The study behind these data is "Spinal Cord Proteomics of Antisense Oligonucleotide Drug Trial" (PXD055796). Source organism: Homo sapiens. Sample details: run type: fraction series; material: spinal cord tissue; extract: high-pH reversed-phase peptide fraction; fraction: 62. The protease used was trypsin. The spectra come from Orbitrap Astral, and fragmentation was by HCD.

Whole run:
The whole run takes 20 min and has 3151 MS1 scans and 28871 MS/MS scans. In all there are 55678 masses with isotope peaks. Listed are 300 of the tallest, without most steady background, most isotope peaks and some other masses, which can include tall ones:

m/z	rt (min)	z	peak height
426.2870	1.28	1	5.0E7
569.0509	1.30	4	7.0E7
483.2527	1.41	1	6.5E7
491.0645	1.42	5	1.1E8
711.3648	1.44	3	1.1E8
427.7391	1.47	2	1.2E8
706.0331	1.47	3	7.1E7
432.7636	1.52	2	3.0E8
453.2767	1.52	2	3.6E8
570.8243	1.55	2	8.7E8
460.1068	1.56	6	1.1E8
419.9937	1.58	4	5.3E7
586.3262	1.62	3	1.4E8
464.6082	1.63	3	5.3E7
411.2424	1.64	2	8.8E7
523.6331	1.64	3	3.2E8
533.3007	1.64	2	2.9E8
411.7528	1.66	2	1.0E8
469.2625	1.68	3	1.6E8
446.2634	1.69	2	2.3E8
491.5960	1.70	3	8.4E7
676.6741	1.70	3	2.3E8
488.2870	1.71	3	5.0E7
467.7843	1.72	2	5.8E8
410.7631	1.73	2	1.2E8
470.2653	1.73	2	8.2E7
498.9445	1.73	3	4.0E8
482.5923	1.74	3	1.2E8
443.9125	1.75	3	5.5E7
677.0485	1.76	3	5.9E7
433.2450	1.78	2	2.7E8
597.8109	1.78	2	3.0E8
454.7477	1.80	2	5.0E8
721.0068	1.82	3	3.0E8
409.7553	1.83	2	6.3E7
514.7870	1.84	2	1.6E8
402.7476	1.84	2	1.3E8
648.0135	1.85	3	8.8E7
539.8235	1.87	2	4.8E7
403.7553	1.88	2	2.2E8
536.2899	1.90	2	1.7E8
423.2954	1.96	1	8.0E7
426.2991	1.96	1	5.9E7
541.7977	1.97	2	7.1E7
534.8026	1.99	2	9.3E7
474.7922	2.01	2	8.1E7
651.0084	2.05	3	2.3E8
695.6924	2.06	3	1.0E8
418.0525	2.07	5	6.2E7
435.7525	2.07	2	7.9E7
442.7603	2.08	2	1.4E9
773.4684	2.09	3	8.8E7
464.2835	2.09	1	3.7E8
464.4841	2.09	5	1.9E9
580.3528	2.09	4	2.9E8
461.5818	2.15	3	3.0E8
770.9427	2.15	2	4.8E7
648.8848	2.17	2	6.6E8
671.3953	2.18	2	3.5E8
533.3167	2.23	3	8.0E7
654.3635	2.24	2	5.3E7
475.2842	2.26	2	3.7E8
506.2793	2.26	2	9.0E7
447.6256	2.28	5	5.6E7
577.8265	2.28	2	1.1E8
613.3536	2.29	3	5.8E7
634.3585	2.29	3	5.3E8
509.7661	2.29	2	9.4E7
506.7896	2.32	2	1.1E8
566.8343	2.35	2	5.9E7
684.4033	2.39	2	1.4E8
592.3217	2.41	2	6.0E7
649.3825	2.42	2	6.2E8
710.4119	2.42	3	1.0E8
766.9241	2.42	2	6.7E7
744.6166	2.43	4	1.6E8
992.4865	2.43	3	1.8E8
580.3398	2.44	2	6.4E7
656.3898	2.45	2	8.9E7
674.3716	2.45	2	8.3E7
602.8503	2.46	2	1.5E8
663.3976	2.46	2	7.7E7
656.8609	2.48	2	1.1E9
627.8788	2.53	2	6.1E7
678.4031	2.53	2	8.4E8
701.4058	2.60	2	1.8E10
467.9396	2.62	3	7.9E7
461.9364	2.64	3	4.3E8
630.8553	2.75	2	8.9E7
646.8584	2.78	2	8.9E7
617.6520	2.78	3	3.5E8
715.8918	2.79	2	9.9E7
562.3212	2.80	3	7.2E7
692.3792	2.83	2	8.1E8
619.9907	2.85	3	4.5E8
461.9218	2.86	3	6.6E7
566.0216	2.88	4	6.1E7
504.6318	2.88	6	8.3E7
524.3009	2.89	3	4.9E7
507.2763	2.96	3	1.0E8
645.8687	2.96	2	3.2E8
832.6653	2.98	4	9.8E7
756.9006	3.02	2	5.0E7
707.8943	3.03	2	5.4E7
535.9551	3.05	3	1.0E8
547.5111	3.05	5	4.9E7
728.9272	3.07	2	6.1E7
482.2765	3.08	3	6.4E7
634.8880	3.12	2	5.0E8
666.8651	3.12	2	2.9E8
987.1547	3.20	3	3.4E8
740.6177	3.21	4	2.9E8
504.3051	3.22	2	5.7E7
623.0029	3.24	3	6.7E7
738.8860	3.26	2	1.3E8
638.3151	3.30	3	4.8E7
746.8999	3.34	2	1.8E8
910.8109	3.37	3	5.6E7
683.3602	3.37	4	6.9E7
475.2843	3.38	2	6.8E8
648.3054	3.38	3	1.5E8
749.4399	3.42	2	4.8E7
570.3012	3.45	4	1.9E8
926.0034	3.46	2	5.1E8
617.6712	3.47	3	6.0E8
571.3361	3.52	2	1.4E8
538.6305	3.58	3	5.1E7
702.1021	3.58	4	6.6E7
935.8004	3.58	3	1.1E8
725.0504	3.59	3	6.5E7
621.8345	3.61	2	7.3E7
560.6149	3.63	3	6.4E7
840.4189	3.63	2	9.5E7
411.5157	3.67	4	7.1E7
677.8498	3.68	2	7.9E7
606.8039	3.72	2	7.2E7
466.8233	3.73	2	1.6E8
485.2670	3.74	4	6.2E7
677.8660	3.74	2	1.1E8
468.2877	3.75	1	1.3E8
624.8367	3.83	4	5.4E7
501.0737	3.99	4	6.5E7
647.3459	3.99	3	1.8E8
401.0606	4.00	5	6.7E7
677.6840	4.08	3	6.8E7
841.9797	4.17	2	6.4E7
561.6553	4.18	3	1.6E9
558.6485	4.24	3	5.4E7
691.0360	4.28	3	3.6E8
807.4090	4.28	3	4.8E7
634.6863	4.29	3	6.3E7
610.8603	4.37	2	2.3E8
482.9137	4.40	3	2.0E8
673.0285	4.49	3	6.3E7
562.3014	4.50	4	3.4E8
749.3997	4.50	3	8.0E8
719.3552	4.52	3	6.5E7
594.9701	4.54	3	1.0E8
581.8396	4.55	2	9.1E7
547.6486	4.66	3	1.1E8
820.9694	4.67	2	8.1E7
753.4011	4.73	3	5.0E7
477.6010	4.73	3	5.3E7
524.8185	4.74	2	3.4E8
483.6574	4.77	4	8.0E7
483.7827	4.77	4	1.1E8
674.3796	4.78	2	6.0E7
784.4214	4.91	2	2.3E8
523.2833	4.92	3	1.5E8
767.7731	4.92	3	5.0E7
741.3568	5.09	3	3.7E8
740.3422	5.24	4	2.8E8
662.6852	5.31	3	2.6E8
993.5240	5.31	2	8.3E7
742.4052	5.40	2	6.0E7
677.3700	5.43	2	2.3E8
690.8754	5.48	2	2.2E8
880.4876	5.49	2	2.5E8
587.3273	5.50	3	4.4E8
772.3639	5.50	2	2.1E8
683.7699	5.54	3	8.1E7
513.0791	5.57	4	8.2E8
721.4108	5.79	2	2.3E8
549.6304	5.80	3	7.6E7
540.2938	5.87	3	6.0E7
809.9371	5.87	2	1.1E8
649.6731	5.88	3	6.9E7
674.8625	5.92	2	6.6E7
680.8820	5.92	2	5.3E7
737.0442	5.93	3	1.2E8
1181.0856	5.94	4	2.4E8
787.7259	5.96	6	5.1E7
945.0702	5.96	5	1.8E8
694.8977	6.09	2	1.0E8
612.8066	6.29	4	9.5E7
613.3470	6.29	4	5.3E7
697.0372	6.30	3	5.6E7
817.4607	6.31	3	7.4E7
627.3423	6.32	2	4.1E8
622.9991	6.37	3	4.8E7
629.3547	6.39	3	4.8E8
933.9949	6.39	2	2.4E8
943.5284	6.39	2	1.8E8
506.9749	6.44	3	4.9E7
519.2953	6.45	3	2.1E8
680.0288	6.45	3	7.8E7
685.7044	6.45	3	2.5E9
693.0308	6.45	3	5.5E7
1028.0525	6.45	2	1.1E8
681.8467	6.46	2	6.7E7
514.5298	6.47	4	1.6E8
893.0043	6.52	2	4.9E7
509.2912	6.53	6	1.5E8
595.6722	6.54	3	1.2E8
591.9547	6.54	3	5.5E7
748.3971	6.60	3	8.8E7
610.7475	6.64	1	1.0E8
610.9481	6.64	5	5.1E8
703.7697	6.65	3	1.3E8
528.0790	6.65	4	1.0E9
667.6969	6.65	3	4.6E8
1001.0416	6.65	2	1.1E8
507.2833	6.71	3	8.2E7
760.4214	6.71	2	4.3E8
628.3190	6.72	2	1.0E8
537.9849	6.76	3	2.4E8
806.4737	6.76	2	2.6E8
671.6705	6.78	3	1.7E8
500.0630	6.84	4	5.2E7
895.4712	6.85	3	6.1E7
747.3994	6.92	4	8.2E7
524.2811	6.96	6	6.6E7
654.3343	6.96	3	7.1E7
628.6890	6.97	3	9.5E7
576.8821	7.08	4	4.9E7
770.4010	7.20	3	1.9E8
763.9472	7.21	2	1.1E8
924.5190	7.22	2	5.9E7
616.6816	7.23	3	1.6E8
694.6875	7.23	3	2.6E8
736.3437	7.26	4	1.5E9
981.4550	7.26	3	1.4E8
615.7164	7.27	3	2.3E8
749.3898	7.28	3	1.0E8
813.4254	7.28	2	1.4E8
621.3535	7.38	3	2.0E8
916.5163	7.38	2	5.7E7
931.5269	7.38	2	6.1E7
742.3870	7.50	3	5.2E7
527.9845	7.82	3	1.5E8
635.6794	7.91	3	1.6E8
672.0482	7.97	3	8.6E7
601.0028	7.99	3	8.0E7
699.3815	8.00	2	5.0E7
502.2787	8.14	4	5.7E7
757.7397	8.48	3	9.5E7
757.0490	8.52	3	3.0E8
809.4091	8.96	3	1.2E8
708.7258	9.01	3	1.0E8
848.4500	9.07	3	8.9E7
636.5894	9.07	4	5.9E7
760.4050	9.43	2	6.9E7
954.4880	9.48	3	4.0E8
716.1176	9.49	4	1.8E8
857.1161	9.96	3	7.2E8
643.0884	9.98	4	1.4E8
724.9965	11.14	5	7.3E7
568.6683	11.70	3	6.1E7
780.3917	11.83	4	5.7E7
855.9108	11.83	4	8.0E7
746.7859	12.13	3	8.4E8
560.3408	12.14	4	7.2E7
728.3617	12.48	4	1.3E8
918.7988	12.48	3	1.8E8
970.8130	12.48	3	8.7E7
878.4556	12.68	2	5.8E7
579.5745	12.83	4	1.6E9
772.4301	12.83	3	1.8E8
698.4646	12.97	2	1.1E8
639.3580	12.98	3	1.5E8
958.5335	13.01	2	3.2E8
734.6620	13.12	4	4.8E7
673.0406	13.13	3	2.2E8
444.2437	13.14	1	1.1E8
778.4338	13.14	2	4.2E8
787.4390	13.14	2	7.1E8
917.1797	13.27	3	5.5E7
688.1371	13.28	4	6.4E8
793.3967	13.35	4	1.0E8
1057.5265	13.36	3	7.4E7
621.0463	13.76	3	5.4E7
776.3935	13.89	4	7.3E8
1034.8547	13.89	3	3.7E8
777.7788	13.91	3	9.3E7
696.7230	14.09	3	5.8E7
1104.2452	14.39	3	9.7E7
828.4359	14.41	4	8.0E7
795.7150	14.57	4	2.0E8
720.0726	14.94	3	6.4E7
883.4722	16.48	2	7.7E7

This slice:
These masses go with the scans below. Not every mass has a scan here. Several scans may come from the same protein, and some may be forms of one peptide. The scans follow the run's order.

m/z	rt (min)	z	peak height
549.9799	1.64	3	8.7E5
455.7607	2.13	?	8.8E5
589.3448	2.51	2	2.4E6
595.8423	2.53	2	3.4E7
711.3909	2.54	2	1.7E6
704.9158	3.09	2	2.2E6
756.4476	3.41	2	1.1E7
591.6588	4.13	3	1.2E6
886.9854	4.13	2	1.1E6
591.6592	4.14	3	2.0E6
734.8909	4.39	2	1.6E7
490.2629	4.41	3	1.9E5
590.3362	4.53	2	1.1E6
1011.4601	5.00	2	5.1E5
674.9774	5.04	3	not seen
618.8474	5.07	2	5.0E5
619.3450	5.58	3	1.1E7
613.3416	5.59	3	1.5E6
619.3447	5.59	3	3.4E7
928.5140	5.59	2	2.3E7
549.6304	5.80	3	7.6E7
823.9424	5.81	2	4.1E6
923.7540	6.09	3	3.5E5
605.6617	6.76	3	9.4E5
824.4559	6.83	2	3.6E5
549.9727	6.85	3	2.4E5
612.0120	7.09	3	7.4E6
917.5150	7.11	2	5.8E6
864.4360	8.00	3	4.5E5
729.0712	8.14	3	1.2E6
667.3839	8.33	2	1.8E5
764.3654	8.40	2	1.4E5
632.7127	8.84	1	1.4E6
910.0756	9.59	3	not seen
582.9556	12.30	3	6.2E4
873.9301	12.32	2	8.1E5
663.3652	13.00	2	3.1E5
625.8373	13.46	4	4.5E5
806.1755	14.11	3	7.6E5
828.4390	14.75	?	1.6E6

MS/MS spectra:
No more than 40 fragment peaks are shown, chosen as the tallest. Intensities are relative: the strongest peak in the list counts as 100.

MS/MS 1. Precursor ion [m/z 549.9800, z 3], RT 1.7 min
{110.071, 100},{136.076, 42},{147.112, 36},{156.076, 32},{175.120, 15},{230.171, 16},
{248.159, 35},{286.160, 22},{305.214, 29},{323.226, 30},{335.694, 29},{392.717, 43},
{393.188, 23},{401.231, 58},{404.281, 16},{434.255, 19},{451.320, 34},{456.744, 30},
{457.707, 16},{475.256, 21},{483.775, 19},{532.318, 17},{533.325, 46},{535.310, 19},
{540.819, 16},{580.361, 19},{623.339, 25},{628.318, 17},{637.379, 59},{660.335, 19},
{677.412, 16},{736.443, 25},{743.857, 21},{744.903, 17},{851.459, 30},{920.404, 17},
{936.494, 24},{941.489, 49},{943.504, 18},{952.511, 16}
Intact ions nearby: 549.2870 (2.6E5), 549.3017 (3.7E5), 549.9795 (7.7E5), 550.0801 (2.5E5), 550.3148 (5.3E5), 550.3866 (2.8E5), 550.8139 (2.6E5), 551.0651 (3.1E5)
Candidate: [TMTpro]-VEHNQVGEK[TMTpro]
Confidence in the match: 99%
Protein: Isoform Gamma of Lamina-associated polypeptide 2, isoforms beta/gamma (TMPO, P42167-2)
Peak annotations:
- 110.071: immonium H
- 305.214: whole tag
- 335.694: b3++
- 392.717: b4++
- 404.281: b1
- 451.320: y1
- 456.744: b5++
- 533.325: b2
- 580.361: y2
- 637.379: y3
- 736.443: y4

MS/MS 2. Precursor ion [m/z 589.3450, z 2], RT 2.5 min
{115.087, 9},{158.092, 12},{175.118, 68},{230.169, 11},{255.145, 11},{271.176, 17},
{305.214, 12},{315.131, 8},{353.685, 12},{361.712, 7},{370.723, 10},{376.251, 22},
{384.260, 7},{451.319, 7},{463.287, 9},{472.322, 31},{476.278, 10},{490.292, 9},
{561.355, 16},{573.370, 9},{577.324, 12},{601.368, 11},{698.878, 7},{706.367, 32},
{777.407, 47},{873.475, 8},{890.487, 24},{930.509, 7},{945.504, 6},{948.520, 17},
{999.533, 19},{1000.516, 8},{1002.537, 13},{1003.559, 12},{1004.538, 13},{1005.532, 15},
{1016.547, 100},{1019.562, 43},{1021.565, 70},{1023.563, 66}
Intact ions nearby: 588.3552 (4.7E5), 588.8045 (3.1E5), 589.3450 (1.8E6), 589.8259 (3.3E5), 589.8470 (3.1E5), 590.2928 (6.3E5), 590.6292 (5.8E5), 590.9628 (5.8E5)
Candidate: [TMTpro]-GTNEALLR
Confidence in the match: 99%
Protein: Peripherin (PRPH, P41219)
Peak annotations:
- 158.092: y1-NH3
- 175.118: y1
- 271.176: y2-NH3
- 305.214: whole tag
- 315.131: internal-NEA
- 384.260: y3-NH3
- 463.287: b2
- 472.322: y4
- 577.324: b3
- 601.368: y5
- 706.367: b4
- 777.407: b5
- 890.487: b6
- 1003.559: b7

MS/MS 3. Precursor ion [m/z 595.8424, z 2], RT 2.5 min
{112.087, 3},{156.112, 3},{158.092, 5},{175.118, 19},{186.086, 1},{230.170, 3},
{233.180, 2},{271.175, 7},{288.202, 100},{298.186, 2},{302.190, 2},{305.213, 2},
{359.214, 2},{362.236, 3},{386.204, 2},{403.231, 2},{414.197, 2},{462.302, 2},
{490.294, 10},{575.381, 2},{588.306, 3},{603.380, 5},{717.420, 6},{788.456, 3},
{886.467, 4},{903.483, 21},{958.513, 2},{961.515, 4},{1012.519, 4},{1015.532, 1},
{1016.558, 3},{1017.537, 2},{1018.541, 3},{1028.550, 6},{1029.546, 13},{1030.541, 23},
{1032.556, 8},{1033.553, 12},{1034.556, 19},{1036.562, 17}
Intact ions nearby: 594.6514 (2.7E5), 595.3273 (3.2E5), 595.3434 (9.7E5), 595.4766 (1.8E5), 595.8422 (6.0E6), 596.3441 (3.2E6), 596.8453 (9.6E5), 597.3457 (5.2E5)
Candidate: [TMTpro]-ANLNADLR
Confidence in the match: 70%
Close rivals: [TMTpro]-ANLNALDR (5%); another sequence or form (25%)
The order of two neighbouring residues is in doubt.
Peak annotations (best match):
- 112.087: immonium R-NH3
- 158.092: y1-NH3
- 175.118: y1
- 186.086: internal-NA
- 271.175: y2-NH3
- 288.202: y2
- 305.213: whole tag
- 386.204: y3-NH3
- 403.231: y3
- 414.197: internal-LNAD
- 462.302: a2
- 490.294: b2
- 575.381: a3
- 588.306: y5
- 603.380: b3
- 717.420: b4
- 788.456: b5
- 903.483: b6
- 1016.558: b7

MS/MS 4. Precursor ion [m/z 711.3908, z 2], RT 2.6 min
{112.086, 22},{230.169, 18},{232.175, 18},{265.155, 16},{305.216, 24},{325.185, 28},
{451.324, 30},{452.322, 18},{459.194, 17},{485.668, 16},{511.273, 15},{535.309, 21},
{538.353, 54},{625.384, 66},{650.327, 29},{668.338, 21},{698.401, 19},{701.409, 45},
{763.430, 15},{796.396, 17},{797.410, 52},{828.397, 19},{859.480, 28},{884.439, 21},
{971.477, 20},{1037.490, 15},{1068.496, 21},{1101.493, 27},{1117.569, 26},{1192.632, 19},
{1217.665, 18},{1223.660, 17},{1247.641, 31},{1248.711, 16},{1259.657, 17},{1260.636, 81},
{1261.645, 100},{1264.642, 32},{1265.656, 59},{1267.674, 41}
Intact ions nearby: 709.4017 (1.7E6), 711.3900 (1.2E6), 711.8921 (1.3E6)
Candidate: [TMTpro]-EESFSSK[TMTpro]
Confidence in the match: 90%
Close rivals: [TMTpro]-YEEASSK[TMTpro] (5%)
Another sequence also explains some of the peaks.
Protein: Isoform Gamma of Lamina-associated polypeptide 2, isoforms beta/gamma (TMPO, P42167-2) (or a close relative)
Peak annotations (best match):
- 305.216: whole tag
- 451.324: y1
- 535.309: a2
- 538.353: y2
- 625.384: y3
- 650.327: b3
- 797.410: b4
- 859.480: y5
- 884.439: b5
- 971.477: b6

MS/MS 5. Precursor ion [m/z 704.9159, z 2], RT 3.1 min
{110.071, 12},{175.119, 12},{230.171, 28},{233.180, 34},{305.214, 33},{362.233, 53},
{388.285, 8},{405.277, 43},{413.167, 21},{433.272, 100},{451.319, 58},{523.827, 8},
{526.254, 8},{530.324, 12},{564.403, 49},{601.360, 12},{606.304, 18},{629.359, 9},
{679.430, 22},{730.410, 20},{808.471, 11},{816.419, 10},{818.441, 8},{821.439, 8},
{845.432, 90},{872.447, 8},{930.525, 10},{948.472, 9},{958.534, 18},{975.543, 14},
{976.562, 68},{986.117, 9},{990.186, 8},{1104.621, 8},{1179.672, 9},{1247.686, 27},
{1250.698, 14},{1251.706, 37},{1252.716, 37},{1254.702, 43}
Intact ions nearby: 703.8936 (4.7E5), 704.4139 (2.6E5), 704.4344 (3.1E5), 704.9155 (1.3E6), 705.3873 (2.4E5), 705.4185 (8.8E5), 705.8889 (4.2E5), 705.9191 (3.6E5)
Candidate: [TMTpro]-GAPAEDIK[TMTpro]
Confidence in the match: 99%
Protein: Catenin delta-2 (CTNND2, Q9UQB3)
Peak annotations:
- 305.214: whole tag
- 362.233: b1
- 405.277: a2
- 413.167: internal-PAED
- 433.272: b2
- 451.319: y1
- 530.324: b3
- 564.403: y2
- 601.360: b4
- 679.430: y3
- 730.410: b5
- 808.471: y4
- 845.432: b6
- 976.562: y6

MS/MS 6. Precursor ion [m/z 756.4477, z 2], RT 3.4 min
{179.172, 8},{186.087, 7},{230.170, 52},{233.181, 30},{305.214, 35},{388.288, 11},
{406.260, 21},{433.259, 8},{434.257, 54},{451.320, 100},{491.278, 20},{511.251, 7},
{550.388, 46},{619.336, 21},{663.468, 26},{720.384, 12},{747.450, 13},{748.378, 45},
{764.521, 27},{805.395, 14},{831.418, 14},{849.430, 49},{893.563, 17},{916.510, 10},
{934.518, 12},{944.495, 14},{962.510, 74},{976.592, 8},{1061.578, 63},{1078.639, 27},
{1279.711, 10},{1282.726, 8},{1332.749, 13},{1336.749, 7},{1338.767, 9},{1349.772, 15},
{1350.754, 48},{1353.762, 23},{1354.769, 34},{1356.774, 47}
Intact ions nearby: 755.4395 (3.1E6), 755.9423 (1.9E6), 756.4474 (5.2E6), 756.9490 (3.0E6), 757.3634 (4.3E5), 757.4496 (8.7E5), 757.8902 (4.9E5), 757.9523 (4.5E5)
Candidate: [TMTpro]-EGQETLVK[TMTpro]
Confidence in the match: 99%
Protein: Carnosine synthase 1 (CARNS1, A5YM72)
Peak annotations:
- 186.087: internal-GQ
- 305.214: whole tag
- 406.260: a1
- 434.257: b1
- 451.320: y1
- 491.278: b2
- 550.388: y2
- 619.336: b3
- 663.468: y3
- 720.384: a4
- 747.450: p-H2O++
- 748.378: b4
- 764.521: y4
- 831.418: b5-H2O
- 849.430: b5
- 893.563: y5
- 934.518: a6
- 944.495: b6-H2O
- 962.510: b6
- 1061.578: b7
- 1078.639: y7

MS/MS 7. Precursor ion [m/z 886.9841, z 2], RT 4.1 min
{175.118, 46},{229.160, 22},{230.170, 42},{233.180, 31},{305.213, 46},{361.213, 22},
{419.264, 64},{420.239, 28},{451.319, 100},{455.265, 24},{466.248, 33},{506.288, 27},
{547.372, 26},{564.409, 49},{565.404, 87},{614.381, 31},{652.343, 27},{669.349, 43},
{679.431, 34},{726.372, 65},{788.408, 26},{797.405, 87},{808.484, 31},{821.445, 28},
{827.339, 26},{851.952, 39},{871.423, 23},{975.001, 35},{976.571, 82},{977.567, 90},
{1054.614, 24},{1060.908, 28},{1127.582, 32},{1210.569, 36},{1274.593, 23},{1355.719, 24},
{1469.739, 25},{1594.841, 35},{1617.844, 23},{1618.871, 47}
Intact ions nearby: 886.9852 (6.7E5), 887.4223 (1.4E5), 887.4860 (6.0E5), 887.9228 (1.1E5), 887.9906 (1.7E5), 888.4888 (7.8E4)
Compared with scan 5, the neutral mass is about 364.14 Da heavier. Recurring here: that scan's y1, y2, y3, y4 and y6. Shifted by that mass: that scan's b1 to 726.372 (b4 here), b2 to 797.405 (b5 here).
Candidate: [TMTpro]-NSYGAPAEDIK[TMTpro]
Confidence in the match: 99%
Protein: Catenin delta-2 (CTNND2, Q9UQB3)
Peak annotations:
- 305.213: whole tag
- 419.264: b1
- 451.319: y1
- 506.288: b2
- 547.372: y2-NH3
- 564.409: y2
- 669.349: b3
- 679.431: y3
- 726.372: b4
- 797.405: b5
- 808.484: y4
- 976.571: y6
- 977.567: y6 M+1

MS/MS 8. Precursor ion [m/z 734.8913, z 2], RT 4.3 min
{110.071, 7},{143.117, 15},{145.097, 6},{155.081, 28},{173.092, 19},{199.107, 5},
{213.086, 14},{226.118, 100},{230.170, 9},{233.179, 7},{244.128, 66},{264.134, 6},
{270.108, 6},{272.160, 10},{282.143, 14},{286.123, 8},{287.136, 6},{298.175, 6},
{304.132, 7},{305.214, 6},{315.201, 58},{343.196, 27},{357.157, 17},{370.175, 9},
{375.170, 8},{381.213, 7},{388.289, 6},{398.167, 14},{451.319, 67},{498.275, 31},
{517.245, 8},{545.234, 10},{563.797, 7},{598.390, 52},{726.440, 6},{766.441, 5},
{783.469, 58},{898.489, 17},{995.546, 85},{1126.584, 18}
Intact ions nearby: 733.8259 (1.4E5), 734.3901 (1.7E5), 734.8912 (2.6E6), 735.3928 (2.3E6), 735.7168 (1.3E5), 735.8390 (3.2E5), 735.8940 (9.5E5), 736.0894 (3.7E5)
Candidate: ATAVMPDGQFK[TMTpro]
Confidence in the match: 99%
Protein: Peroxiredoxin-1 (PRDX1, Q06830)
Peak annotations:
- 145.097: a2
- 155.081: b2-H2O
- 173.092: b2
- 213.086: internal-PD
- 226.118: b3-H2O
- 244.128: b3
- 270.108: internal-PDG
- 272.160: internal-TAV
- 305.214: whole tag
- 315.201: a4
- 343.196: b4
- 398.167: internal-PDGQ
- 451.319: y1
- 498.275: y6++
- 545.234: internal-PDGQF
- 563.797: y7++
- 598.390: y2
- 726.440: y3
- 766.441: y4-NH3
- 783.469: y4
- 898.489: y5
- 995.546: y6
- 1126.584: y7

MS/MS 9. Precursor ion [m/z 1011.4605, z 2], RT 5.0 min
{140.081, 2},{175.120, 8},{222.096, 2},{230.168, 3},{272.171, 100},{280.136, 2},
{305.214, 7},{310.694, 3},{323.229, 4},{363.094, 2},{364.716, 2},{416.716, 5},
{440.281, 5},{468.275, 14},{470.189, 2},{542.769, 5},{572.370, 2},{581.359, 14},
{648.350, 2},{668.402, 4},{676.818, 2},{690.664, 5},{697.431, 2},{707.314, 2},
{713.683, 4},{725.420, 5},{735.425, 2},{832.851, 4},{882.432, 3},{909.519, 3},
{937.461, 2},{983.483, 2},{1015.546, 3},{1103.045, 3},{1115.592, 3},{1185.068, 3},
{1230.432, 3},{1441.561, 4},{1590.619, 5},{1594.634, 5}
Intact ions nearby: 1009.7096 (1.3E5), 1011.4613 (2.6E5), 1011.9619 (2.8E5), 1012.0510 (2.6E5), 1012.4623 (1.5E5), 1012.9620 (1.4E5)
Candidate: [TMTpro]-YISGFGNEC[Carbamidomethyl]SSEDPR
Confidence in the match: 90%
Protein: Homogentisate 1,2-dioxygenase (HGD, Q93099)
Peak annotations:
- 175.120: y1
- 272.171: y2
- 305.214: whole tag
- 440.281: a1
- 468.275: b1
- 581.359: b2
- 668.402: b3
- 725.420: b4
- 1441.561: y13

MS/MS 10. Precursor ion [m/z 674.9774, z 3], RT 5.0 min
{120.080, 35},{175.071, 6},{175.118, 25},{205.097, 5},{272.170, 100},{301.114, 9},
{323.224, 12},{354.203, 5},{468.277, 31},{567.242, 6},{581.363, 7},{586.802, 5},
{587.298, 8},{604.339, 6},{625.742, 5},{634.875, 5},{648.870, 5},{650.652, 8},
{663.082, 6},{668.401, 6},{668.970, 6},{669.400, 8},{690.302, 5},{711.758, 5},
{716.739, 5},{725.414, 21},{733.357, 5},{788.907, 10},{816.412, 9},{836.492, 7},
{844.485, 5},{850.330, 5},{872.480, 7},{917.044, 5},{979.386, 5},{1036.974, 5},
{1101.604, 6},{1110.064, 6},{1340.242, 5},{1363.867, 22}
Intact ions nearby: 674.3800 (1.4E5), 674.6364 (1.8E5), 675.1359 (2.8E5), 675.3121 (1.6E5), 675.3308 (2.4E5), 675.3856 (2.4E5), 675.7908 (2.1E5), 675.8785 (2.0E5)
Candidate: [TMTpro]-YISGFGNEC[Carbamidomethyl]SSEDPR via the M+1 peak
Confidence in the match: 99%
Protein: Homogentisate 1,2-dioxygenase (HGD, Q93099)
Peak annotations:
- 120.080: immonium F
- 175.071: internal-SS
- 175.118: y1
- 205.097: internal-GF
- 272.170: y2
- 301.114: internal-GNE
- 468.277: b1
- 581.363: b2
- 668.970: p-NH3+++
- 690.302: y6
- 725.414: b4
- 844.485: a5
- 850.330: y7
- 872.480: b5
- 979.386: y8

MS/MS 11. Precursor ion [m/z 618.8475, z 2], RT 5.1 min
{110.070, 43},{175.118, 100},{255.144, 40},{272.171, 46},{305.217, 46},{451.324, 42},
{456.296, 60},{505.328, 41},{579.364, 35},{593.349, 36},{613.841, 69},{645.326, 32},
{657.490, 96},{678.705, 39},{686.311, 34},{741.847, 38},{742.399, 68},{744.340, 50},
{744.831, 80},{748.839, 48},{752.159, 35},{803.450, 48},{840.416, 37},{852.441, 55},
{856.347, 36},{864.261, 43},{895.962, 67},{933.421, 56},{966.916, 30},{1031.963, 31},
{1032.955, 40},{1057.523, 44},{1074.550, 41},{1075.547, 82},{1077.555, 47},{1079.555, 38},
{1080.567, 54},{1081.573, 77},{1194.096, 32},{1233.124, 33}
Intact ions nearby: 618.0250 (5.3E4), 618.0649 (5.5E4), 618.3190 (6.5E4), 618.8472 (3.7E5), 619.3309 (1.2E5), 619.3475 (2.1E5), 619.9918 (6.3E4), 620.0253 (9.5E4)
Candidate: [TMTpro]-EAFEAIPR
Confidence in the match: 99%
Protein: T-complex protein 1 subunit theta (CCT8, P50990)
Peak annotations:
- 175.118: y1
- 255.144: y2-NH3
- 272.171: y2
- 456.296: y4
- 803.450: y7
- 852.441: b5

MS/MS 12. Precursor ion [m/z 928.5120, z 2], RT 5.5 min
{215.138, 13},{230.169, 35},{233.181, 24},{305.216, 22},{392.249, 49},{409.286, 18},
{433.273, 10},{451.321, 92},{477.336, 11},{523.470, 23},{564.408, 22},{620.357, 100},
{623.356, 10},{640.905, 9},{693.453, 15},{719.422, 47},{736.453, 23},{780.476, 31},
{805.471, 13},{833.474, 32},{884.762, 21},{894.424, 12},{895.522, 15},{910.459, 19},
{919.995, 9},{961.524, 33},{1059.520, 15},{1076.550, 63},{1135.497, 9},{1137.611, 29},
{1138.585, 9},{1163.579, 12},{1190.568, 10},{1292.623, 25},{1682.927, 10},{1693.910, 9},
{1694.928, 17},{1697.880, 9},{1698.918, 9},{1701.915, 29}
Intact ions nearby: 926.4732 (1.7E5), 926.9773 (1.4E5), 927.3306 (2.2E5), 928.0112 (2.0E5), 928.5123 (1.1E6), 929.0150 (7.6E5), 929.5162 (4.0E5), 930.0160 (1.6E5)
Candidate: [TMTpro]-SLDVNQDSELK[TMTpro]
Confidence in the match: 99%
Protein: Protein S100-A13 (S100A13, Q99584)
Peak annotations:
- 305.216: whole tag
- 392.249: b1
- 451.321: y1
- 477.336: a2
- 564.408: y2
- 620.357: b3
- 693.453: y3
- 719.422: b4
- 780.476: y4
- 805.471: a5
- 833.474: b5
- 895.522: y5
- 919.995: p-NH3++
- 961.524: b6
- 1059.520: b7-NH3
- 1076.550: b7
- 1137.611: y7
- 1163.579: b8
- 1292.623: b9

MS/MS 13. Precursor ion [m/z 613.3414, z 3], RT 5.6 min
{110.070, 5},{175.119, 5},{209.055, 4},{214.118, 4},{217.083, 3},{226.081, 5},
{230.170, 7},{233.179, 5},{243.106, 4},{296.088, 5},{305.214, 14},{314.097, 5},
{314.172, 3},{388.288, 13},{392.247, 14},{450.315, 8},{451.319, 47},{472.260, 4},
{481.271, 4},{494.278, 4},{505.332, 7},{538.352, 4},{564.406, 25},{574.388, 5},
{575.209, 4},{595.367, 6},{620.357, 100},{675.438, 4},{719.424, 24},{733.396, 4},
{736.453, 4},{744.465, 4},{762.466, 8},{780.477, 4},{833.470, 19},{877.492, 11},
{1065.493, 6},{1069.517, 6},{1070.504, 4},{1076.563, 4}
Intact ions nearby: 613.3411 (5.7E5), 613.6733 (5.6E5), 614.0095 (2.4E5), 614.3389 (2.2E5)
Relative to scan 12, the neutral mass is about 18.01 Da lighter. Recurring here: scan 12's b1, b3, b4, b5, b7, y1 and y2. Moved by the same mass: that scan's y3 to 675.438, y4 to 762.466.
Candidate: [TMTpro]-SLDVNQDSE[Dehydrated]LK[TMTpro]
Confidence in the match: 50%
Close rivals: [TMTpro]-SLDVNQDS[Dehydrated]ELK[TMTpro] (35%); another sequence or form (15%)
The fragments leave the site open.
Protein: Protein S100-A13 (S100A13, Q99584)
Peak annotations (best match):
- 214.118: internal-VN
- 296.088: internal-DSE[Dehydrated]-H2O
- 305.214: whole tag
- 314.097: internal-DSE[Dehydrated]
- 392.247: b1
- 451.319: y1
- 494.278: y6-H2O++
- 505.332: b2
- 564.406: y2
- 620.357: b3
- 675.438: y3
- 719.424: b4
- 744.465: y4-H2O
- 762.466: y4
- 833.470: b5
- 877.492: y5
- 1076.563: b7

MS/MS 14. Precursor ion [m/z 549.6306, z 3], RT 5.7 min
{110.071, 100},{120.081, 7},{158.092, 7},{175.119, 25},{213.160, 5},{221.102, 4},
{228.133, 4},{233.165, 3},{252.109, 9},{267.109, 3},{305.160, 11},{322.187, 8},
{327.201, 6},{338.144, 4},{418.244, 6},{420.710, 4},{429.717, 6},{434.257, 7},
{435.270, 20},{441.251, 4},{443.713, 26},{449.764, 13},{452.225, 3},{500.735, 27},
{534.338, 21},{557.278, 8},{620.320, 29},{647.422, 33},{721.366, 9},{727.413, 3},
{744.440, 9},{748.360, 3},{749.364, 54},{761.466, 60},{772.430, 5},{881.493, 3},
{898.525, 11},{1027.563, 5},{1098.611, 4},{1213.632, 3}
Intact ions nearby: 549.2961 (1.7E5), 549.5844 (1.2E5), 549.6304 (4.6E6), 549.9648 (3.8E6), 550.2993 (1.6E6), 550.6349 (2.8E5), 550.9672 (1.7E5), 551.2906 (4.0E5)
Candidate: [TMTpro]-EDAEHNLVLFR
Confidence in the match: 99%
Protein: Peripherin (PRPH, P41219)
Peak annotations:
- 110.071: immonium H
- 120.081: immonium F
- 158.092: y1-NH3
- 175.119: y1
- 213.160: internal-LV
- 228.133: internal-NL
- 252.109: internal-HN
- 267.109: internal-EH
- 305.160: y2-NH3
- 322.187: y2
- 327.201: internal-NLV
- 338.144: internal-AEH
- 418.244: y3-NH3
- 434.257: b1
- 435.270: y3
- 441.251: y7-NH3++
- 443.713: b5++
- 449.764: y7++
- 500.735: b6++
- 534.338: y4
- 557.278: b7++
- 620.320: b3
- 647.422: y5
- 721.366: a4
- 744.440: y6-NH3
- 749.364: b4
- 761.466: y6
- 881.493: y7-NH3
- 898.525: y7
- 1027.563: y8
- 1098.611: y9
- 1213.632: y10

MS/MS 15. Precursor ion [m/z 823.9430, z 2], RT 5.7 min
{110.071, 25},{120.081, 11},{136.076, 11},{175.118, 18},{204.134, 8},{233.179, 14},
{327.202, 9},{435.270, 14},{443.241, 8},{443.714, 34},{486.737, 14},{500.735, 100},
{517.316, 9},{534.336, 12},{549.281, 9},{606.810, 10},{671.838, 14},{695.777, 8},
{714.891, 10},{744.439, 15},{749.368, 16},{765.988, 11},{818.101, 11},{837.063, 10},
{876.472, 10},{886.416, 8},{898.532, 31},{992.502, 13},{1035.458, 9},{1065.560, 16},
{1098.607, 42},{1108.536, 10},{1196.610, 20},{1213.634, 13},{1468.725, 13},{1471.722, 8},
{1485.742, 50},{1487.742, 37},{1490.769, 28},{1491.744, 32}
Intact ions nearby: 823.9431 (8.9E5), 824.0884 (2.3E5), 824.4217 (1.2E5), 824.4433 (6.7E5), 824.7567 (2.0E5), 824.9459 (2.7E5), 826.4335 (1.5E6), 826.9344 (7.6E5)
Same neutral mass as scan 14, at another charge and at about the same time. The peaks in common include scan 14's b5++, b6++, y1, y3, y4, y7, y9 and y10.
Candidate: [TMTpro]-EDAEHNLVLFR
Confidence in the match: 99%
Protein: Peripherin (PRPH, P41219)
Peak annotations:
- 110.071: immonium H
- 120.081: immonium F
- 175.118: y1
- 327.202: internal-NLV
- 435.270: y3
- 443.714: b5++
- 500.735: b6++
- 517.316: y4-NH3
- 534.336: y4
- 549.281: b2
- 606.810: b8++
- 744.439: y6-NH3
- 749.368: b4
- 886.416: b5
- 898.532: y7
- 1098.607: y9
- 1196.610: y10-NH3
- 1213.634: y10

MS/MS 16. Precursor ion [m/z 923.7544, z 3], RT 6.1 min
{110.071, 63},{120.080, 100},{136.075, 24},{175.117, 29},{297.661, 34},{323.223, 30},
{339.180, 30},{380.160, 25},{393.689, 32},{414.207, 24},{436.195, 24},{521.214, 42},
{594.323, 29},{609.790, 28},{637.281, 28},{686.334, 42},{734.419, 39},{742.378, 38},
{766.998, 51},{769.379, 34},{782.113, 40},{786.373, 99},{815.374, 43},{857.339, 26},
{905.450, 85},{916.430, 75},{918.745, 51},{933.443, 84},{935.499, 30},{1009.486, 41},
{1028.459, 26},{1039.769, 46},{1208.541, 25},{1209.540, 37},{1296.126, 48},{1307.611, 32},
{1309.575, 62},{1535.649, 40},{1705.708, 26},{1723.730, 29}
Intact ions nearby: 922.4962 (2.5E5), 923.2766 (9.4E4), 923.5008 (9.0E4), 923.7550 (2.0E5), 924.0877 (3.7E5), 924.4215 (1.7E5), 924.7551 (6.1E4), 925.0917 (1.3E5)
Candidate: [TMTpro]-YGC[Carbamidomethyl]TFIGNQDTYETHLETC[Carbamidomethyl]R
Confidence in the match: 90%
Protein: E3 ubiquitin-protein ligase TRAF7 (TRAF7, Q6Q0C0)
Peak annotations:
- 110.071: immonium H
- 120.080: immonium F
- 136.075: immonium Y
- 175.117: y1
- 436.195: y3
- 786.373: b4
- 815.374: y6
- 905.450: a5
- 916.430: y7
- 933.443: b5
- 1028.459: y8-NH3
- 1208.541: y9
- 1209.540: b18-NH3++
- 1309.575: y10
- 1535.649: y12-NH3
- 1705.708: y14-H2O
- 1723.730: y14

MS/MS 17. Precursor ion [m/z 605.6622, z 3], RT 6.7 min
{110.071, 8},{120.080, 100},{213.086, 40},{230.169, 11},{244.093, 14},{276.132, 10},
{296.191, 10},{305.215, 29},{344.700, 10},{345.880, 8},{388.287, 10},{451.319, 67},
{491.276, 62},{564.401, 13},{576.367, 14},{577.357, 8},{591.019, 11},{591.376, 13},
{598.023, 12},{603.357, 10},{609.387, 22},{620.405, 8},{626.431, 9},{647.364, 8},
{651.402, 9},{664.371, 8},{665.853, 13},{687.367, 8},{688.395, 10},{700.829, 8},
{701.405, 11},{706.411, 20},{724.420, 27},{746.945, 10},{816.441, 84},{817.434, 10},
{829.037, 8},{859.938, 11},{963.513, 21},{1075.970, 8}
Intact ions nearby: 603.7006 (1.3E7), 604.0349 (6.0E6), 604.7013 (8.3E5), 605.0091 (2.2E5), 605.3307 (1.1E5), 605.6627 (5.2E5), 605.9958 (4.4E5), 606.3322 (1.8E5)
Candidate: [TMTpro]-GELPDFQDGTK[TMTpro]
Confidence in the match: 99%
Protein: AH receptor-interacting protein (AIP, O00170)
Peak annotations:
- 120.080: immonium F
- 213.086: internal-PD
- 244.093: internal-QD
- 276.132: internal-FQ
- 296.191: y3-H2O++
- 305.215: whole tag
- 451.319: y1
- 491.276: b2
- 576.367: a3
- 591.376: y3-H2O
- 609.387: y3
- 701.405: b4
- 706.411: y4-H2O
- 724.420: y4
- 816.441: b5
- 963.513: b6

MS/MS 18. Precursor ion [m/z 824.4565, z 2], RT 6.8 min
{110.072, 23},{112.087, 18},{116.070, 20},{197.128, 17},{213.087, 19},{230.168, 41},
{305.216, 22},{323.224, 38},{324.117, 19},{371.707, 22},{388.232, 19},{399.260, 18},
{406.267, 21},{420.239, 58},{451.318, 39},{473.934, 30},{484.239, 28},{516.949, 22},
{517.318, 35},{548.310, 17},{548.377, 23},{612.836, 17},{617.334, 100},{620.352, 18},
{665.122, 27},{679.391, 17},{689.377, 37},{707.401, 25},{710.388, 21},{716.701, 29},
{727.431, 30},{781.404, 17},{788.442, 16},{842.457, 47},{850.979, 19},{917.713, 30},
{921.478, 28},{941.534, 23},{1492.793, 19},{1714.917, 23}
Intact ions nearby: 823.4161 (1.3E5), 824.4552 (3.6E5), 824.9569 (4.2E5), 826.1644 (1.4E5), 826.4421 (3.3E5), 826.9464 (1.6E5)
Candidate: [TMTpro]-DSLSVN[Deamidated]EFK[TMTpro]
Confidence in the match: 99%
Protein: Protein S100-A13 (S100A13, Q99584)
Peak annotations:
- 305.216: whole tag
- 420.239: b1
- 451.318: y1
- 620.352: b3
- 679.391: a4
- 689.377: b4-H2O
- 707.401: b4
- 727.431: y3
- 788.442: b5-H2O
- 842.457: y4
- 921.478: b6
- 941.534: y5

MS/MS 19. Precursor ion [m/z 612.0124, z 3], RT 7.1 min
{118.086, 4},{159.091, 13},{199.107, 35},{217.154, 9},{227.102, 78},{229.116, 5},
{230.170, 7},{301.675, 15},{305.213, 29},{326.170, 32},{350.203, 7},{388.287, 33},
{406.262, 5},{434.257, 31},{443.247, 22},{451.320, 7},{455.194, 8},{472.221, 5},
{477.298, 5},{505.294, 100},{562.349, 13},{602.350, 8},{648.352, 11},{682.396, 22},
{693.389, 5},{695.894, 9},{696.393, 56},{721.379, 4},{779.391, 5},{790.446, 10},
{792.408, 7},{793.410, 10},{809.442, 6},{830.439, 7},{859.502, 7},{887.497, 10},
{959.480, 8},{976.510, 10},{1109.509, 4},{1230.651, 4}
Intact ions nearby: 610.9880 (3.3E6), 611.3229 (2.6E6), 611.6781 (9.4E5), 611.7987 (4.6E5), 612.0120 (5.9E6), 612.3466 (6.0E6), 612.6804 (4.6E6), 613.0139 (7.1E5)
Candidate: [TMTpro]-EAPPMEK[TMTpro]PEVV
Confidence in the match: 99%
Protein: Small ribosomal subunit protein uS19 (RPS15, P62841)
Peak annotations:
- 118.086: y1
- 217.154: y2
- 305.213: whole tag
- 326.170: internal-PEV
- 406.262: a1
- 434.257: b1
- 443.247: y4
- 455.194: internal-PPME
- 477.298: a2
- 505.294: b2
- 602.350: b3
- 693.389: internal-MEK[TMTpro]
- 696.393: b7++
- 790.446: internal-PMEK[TMTpro]
- 809.442: b9++
- 830.439: b5
- 887.497: internal-PPMEK[TMTpro]
- 959.480: b6

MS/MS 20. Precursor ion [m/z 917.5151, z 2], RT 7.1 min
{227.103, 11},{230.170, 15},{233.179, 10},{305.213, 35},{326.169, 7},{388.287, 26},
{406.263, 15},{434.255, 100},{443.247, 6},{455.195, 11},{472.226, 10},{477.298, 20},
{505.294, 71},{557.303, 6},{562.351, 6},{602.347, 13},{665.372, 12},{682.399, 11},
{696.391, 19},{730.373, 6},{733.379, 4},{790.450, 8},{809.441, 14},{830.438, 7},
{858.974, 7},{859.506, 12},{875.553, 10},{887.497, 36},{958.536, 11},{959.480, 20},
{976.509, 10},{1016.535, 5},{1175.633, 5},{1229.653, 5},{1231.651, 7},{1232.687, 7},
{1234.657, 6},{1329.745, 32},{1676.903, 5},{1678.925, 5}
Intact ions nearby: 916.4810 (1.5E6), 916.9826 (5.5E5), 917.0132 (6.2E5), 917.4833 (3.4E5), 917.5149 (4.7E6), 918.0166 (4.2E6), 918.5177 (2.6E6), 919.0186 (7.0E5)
Same neutral mass as scan 19, in a different charge state and at about the same time. Recurring here: that scan's b1, b2, b3, b5, b6, b7++, b9++ and y4.
Candidate: [TMTpro]-EAPPMEK[TMTpro]PEVV
Confidence in the match: 99%
Protein: Small ribosomal subunit protein uS19 (RPS15, P62841)
Peak annotations:
- 227.103: internal-PE
- 305.213: whole tag
- 326.169: internal-PEV
- 406.263: a1
- 434.255: b1
- 443.247: y4
- 455.195: internal-PPME
- 477.298: a2
- 505.294: b2
- 562.351: internal-EK[TMTpro]
- 602.347: b3
- 665.372: y9++
- 696.391: b7++
- 809.441: b9++
- 830.438: b5
- 858.974: b10++
- 875.553: y5
- 887.497: internal-PPMEK[TMTpro]
- 959.480: b6
- 1016.535: internal-PMEK[TMTpro]PE
- 1232.687: y8
- 1329.745: y9

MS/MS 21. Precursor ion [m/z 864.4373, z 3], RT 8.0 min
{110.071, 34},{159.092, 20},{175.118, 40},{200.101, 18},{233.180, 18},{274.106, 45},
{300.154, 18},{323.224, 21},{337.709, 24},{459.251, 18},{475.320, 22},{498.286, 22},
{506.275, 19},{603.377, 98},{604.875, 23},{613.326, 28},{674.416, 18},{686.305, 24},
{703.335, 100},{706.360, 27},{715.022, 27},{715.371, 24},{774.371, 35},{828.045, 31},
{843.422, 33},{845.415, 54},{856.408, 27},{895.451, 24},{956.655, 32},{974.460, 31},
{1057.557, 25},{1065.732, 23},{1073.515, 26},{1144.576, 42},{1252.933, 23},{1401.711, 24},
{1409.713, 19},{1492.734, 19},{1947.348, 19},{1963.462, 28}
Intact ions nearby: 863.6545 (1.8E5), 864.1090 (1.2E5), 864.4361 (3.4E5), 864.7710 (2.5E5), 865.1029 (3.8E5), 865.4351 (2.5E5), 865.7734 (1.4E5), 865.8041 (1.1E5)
Candidate: [TMTpro]-GLQAQDGTVSWAVEAAPQTSDR
Confidence in the match: 90%
Protein: NAC-alpha domain-containing protein 1 (NACAD, O15069)
Peak annotations:
- 159.092: immonium W
- 175.118: y1
- 200.101: internal-QA
- 300.154: internal-AVE
- 475.320: b2
- 603.377: b3
- 674.416: b4
- 686.305: y6-NH3
- 703.335: y6
- 774.371: y7
- 845.415: y8
- 974.460: y9
- 1057.557: b8-H2O
- 1073.515: y10
- 1144.576: y11

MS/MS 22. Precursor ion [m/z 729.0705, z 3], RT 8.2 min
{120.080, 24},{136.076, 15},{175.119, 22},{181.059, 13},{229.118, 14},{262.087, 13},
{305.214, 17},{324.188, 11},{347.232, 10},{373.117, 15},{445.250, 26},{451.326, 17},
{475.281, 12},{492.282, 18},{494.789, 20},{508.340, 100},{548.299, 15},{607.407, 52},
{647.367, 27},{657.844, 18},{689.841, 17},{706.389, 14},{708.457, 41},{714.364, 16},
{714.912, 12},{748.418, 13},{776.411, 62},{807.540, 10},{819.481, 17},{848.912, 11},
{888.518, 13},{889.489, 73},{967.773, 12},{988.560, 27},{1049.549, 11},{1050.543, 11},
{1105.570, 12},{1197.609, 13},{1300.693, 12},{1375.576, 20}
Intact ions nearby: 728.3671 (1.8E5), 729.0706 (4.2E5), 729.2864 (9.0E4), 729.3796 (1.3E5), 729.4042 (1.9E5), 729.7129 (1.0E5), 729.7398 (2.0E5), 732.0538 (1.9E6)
Candidate: [TMTpro]-DQVELVENM[Oxidation]VTVGK[TMTpro]
Confidence in the match: 99%
Protein: Adenosine 5'-monophosphoramidase HINT3 (HINT3, Q9NQE9)
Peak annotations:
- 229.118: internal-VE
- 262.087: internal-NM[Oxidation]
- 305.214: whole tag
- 451.326: y1
- 508.340: y2
- 548.299: b2
- 607.407: y3
- 647.367: b3
- 708.457: y4
- 748.418: a4
- 776.411: b4
- 889.489: b5
- 988.560: b6

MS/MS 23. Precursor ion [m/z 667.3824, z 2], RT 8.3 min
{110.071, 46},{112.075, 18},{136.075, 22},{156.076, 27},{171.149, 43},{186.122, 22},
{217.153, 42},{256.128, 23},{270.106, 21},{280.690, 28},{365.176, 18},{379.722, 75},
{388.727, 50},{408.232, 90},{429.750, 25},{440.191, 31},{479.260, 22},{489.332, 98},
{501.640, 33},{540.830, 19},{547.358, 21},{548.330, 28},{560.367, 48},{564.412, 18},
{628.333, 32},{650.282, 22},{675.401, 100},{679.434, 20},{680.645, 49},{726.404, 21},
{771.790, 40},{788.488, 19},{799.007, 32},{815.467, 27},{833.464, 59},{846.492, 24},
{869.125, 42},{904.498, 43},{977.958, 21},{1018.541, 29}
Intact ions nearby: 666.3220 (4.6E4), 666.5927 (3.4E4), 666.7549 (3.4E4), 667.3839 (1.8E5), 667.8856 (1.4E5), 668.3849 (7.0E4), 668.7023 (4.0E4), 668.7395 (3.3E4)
Candidate: [TMTpro]-AIADTGANVVV
Confidence in the match: 99%
Protein: T-complex protein 1 subunit theta (CCT8, P50990)
Peak annotations:
- 217.153: y2
- 489.332: b2
- 560.367: b3
- 675.401: b4
- 833.464: b6
- 904.498: b7
- 1018.541: b8

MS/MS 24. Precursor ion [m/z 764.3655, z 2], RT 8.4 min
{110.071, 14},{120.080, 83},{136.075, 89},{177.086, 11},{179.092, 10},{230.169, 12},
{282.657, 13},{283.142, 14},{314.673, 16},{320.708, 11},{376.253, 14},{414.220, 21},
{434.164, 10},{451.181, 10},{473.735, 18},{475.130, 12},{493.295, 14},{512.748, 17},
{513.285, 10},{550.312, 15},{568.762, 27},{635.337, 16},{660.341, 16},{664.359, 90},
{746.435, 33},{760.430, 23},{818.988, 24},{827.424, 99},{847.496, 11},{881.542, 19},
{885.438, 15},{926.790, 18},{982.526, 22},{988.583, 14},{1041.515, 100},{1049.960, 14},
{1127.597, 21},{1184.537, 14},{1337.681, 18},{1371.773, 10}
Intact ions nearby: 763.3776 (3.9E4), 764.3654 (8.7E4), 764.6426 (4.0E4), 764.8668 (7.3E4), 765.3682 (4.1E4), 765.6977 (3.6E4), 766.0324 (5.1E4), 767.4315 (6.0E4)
Candidate: [TMTpro]-STGNYVDFYSA
Confidence in the match: 99%
Protein: Catenin delta-2 (CTNND2, Q9UQB3)
Peak annotations:
- 120.080: immonium F
- 136.075: immonium Y
- 177.086: y2
- 493.295: b2
- 550.312: b3
- 664.359: b4
- 827.424: b5
- 1041.515: b7

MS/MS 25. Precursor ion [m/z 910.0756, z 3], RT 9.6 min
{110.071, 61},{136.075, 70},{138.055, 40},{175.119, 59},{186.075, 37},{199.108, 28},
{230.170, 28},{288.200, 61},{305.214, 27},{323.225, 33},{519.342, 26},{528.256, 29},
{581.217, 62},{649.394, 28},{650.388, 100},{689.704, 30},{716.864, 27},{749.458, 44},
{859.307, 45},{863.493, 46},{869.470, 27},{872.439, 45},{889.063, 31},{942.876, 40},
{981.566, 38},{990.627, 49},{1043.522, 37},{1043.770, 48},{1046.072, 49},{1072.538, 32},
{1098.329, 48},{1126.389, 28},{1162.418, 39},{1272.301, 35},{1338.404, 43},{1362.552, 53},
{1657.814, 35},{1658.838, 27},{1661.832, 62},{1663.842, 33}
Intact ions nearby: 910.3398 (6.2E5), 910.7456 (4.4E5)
Candidate: [TMTpro]-TIMVNYNPETVSTDYDMC[Carbamidomethyl]DR
Confidence in the match: 90%
Protein: Multifunctional protein CAD (CAD, P27708)
Peak annotations:
- 136.075: immonium Y
- 175.119: y1
- 305.214: whole tag
- 519.342: b2
- 581.217: y4
- 650.388: b3
- 749.458: b4
- 859.307: y6
- 863.493: b5
- 1162.418: y9

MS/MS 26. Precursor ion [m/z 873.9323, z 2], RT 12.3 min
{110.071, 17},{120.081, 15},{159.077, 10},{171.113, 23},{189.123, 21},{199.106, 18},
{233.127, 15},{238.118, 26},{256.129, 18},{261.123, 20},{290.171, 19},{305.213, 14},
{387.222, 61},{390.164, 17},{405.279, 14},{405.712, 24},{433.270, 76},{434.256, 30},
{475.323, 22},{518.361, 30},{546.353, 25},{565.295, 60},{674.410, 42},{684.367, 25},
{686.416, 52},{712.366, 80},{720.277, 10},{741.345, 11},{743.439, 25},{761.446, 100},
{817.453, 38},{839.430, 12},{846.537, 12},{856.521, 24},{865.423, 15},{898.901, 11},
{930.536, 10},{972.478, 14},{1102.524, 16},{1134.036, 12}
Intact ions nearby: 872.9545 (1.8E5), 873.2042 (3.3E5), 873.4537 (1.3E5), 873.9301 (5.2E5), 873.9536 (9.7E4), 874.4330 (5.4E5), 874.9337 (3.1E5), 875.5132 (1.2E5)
Candidate: [TMTpro]-EMFPYEASTPTGI
Confidence in the match: 99%
Protein: Isoform Gamma of Lamina-associated polypeptide 2, isoforms beta/gamma (TMPO, P42167-2) (or a close relative)
Peak annotations:
- 120.081: immonium F
- 171.113: y2-H2O
- 189.123: y2
- 238.118: internal-PTG-H2O
- 256.129: internal-PTG
- 290.171: y3
- 305.213: whole tag
- 387.222: y4
- 390.164: internal-PYE
- 434.256: b1
- 565.295: b2
- 684.367: a3
- 712.366: b3
- 865.423: p-NH3++
- 972.478: b5

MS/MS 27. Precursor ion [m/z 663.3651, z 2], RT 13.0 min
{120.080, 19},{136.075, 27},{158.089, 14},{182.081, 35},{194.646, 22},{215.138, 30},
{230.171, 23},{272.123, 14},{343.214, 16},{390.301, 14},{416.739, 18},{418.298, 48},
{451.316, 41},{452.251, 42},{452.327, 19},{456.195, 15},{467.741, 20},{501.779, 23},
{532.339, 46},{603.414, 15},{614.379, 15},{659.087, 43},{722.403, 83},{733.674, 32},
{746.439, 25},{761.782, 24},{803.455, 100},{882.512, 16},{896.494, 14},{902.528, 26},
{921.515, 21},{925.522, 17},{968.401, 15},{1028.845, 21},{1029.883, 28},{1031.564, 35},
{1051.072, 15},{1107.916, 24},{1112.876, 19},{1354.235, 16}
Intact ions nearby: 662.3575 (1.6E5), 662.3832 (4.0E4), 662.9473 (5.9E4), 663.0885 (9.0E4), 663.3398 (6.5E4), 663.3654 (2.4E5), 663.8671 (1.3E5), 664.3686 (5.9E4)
Candidate: [TMTpro]-LNVDGVEIY
Confidence in the match: 99%
Protein: Phosphatidylinositol 5-phosphate 4-kinase type-2 alpha (PIP4K2A, P48426)
Peak annotations:
- 136.075: immonium Y
- 182.081: y1
- 272.123: internal-VDG
- 390.301: a1
- 418.298: b1
- 532.339: b2
- 603.414: a3
- 614.379: b3-NH3
- 746.439: b4
- 803.455: b5
- 902.528: b6
- 1031.564: b7

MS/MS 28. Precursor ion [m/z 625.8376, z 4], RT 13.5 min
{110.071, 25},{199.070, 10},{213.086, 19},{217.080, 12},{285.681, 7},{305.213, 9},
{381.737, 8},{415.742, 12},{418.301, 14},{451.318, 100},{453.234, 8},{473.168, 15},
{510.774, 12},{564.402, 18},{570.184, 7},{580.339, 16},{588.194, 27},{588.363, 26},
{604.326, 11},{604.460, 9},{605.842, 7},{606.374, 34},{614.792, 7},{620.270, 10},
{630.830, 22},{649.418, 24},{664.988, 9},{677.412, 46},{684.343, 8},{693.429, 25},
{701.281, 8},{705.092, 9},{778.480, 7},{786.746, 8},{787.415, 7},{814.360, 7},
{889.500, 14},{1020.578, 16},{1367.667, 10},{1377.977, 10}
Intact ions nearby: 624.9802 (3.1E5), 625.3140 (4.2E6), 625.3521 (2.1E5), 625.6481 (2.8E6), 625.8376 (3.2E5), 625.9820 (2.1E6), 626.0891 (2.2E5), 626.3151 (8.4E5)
Candidate: [TMTpro]-ITSAPDMEDILTESEIK[TMTpro]
Confidence in the match: 90%
Protein: Translin-associated protein X (TSNAX, Q99598)
Peak annotations:
- 305.213: whole tag
- 381.737: y4-H2O++
- 418.301: b1
- 451.318: y1
- 473.168: internal-PDME
- 564.402: y2
- 588.194: internal-PDMED
- 588.363: b3-H2O
- 606.374: b3
- 649.418: a4
- 677.412: b4
- 701.281: internal-PDMEDI
- 889.500: b6

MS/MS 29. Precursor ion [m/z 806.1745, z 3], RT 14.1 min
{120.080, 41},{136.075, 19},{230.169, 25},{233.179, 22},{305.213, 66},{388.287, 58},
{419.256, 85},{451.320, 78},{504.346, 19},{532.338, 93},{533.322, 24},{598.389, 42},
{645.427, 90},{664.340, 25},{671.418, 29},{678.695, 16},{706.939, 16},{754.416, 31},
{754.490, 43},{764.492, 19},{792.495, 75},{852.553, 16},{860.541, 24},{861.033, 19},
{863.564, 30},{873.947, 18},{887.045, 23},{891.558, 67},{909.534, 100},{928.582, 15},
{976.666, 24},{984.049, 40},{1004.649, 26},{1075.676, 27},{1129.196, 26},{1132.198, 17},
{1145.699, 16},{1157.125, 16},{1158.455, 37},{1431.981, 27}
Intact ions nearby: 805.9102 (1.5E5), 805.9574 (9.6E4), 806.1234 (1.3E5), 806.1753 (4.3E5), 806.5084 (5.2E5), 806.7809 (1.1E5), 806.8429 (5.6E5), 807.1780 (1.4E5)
Candidate: [TMTpro]-NILFVIAK[TMTpro]PDVFK[TMTpro]
Confidence in the match: 99%
Protein: NAC-alpha domain-containing protein 1 (NACAD, O15069)
Peak annotations:
- 120.080: immonium F
- 305.213: whole tag
- 419.256: b1
- 451.320: y1
- 504.346: a2
- 532.338: b2
- 598.389: y2
- 645.427: b3
- 671.418: y6++
- 706.939: y7++
- 754.490: b8++
- 764.492: a4
- 792.495: b4
- 860.541: b10++
- 863.564: a5
- 891.558: b5
- 909.534: y5
- 1004.649: b6
- 1075.676: b7

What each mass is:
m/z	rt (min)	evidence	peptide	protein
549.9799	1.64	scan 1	[TMTpro]-VEHNQVGEK[TMTpro]	TMPO
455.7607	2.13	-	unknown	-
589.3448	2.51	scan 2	[TMTpro]-GTNEALLR	PRPH
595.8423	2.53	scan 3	[TMTpro]-ANLNADLR (uncertain)	-
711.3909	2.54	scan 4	[TMTpro]-EESFSSK[TMTpro]	TMPO (or a close relative)
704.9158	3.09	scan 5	[TMTpro]-GAPAEDIK[TMTpro]	CTNND2
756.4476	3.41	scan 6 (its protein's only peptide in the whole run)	[TMTpro]-EGQETLVK[TMTpro]	CARNS1 (rests on one peptide)
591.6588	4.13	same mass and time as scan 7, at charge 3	[TMTpro]-NSYGAPAEDIK[TMTpro]	CTNND2
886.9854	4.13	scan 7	[TMTpro]-NSYGAPAEDIK[TMTpro]	CTNND2
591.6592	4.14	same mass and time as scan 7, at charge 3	[TMTpro]-NSYGAPAEDIK[TMTpro]	CTNND2
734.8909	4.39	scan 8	ATAVMPDGQFK[TMTpro]	PRDX1
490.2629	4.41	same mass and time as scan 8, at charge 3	ATAVMPDGQFK[TMTpro]	PRDX1
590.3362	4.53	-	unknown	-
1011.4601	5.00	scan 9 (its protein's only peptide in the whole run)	[TMTpro]-YISGFGNEC[Carbamidomethyl]SSEDPR	HGD (rests on one peptide)
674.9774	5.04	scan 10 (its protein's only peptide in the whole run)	[TMTpro]-YISGFGNEC[Carbamidomethyl]SSEDPR via the M+1 peak	HGD (rests on one peptide)
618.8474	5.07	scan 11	[TMTpro]-EAFEAIPR	CCT8
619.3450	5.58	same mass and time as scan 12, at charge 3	[TMTpro]-SLDVNQDSELK[TMTpro]	S100A13
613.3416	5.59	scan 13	[TMTpro]-SLDVNQDSE[Dehydrated]LK[TMTpro] (site uncertain)	S100A13
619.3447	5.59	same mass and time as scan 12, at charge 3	[TMTpro]-SLDVNQDSELK[TMTpro]	S100A13
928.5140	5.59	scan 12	[TMTpro]-SLDVNQDSELK[TMTpro]	S100A13
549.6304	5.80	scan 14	[TMTpro]-EDAEHNLVLFR	PRPH
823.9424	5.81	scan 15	[TMTpro]-EDAEHNLVLFR	PRPH
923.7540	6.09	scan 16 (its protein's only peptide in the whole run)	[TMTpro]-YGC[Carbamidomethyl]TFIGNQDTYETHLETC[Carbamidomethyl]R	TRAF7 (rests on one peptide)
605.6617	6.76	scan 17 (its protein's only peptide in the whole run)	[TMTpro]-GELPDFQDGTK[TMTpro]	AIP (rests on one peptide)
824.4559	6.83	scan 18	[TMTpro]-DSLSVN[Deamidated]EFK[TMTpro]	S100A13
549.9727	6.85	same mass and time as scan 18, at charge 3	[TMTpro]-DSLSVN[Deamidated]EFK[TMTpro]	S100A13
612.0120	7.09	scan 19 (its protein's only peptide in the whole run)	[TMTpro]-EAPPMEK[TMTpro]PEVV	RPS15 (rests on one peptide)
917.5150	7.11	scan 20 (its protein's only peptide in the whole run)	[TMTpro]-EAPPMEK[TMTpro]PEVV	RPS15 (rests on one peptide)
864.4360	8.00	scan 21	[TMTpro]-GLQAQDGTVSWAVEAAPQTSDR	NACAD
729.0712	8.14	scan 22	[TMTpro]-DQVELVENM[Oxidation]VTVGK[TMTpro]	HINT3
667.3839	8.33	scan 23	[TMTpro]-AIADTGANVVV	CCT8
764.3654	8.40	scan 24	[TMTpro]-STGNYVDFYSA	CTNND2
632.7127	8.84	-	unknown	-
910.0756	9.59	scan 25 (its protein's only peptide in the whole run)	[TMTpro]-TIMVNYNPETVSTDYDMC[Carbamidomethyl]DR	CAD (rests on one peptide)
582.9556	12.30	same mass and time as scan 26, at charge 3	[TMTpro]-EMFPYEASTPTGI	TMPO (or a close relative)
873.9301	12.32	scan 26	[TMTpro]-EMFPYEASTPTGI	TMPO (or a close relative)
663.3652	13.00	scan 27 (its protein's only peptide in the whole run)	[TMTpro]-LNVDGVEIY	PIP4K2A (rests on one peptide)
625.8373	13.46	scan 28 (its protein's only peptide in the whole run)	[TMTpro]-ITSAPDMEDILTESEIK[TMTpro]	TSNAX (rests on one peptide)
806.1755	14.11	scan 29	[TMTpro]-NILFVIAK[TMTpro]PDVFK[TMTpro]	NACAD
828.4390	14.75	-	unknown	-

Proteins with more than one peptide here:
- Scans 1, 4 and 26: 3 peptides of Isoform Gamma of Lamina-associated polypeptide 2, isoforms beta/gamma (TMPO, P42167-2). These scans cover residues 217-225, 238-250 and 274-280 of its 345 residues. 2 of the peptides could also come from a close relative.
- Scans 2, 14 and 15: 2 peptides of Peripherin (PRPH, P41219). These scans cover residues 191-201 and 331-338 of its 470 residues.
- Scans 5, 7 and 24: 3 peptides of Catenin delta-2 (CTNND2, Q9UQB3). These scans cover residues 1126-1136 and 1193-1203 of its 1225 residues.
- Scans 11 and 23: 2 peptides of T-complex protein 1 subunit theta (CCT8, P50990). These scans cover residues 282-292 and 443-450 of its 548 residues.
- Scans 12, 13 and 18: 2 peptides of Protein S100-A13 (S100A13, Q99584). These scans cover residues 31-39 and 62-72 of its 98 residues.
- Scans 21 and 29: 2 peptides of NAC-alpha domain-containing protein 1 (NACAD, O15069). These scans cover residues 433-454 and 1442-1454 of its 1562 residues.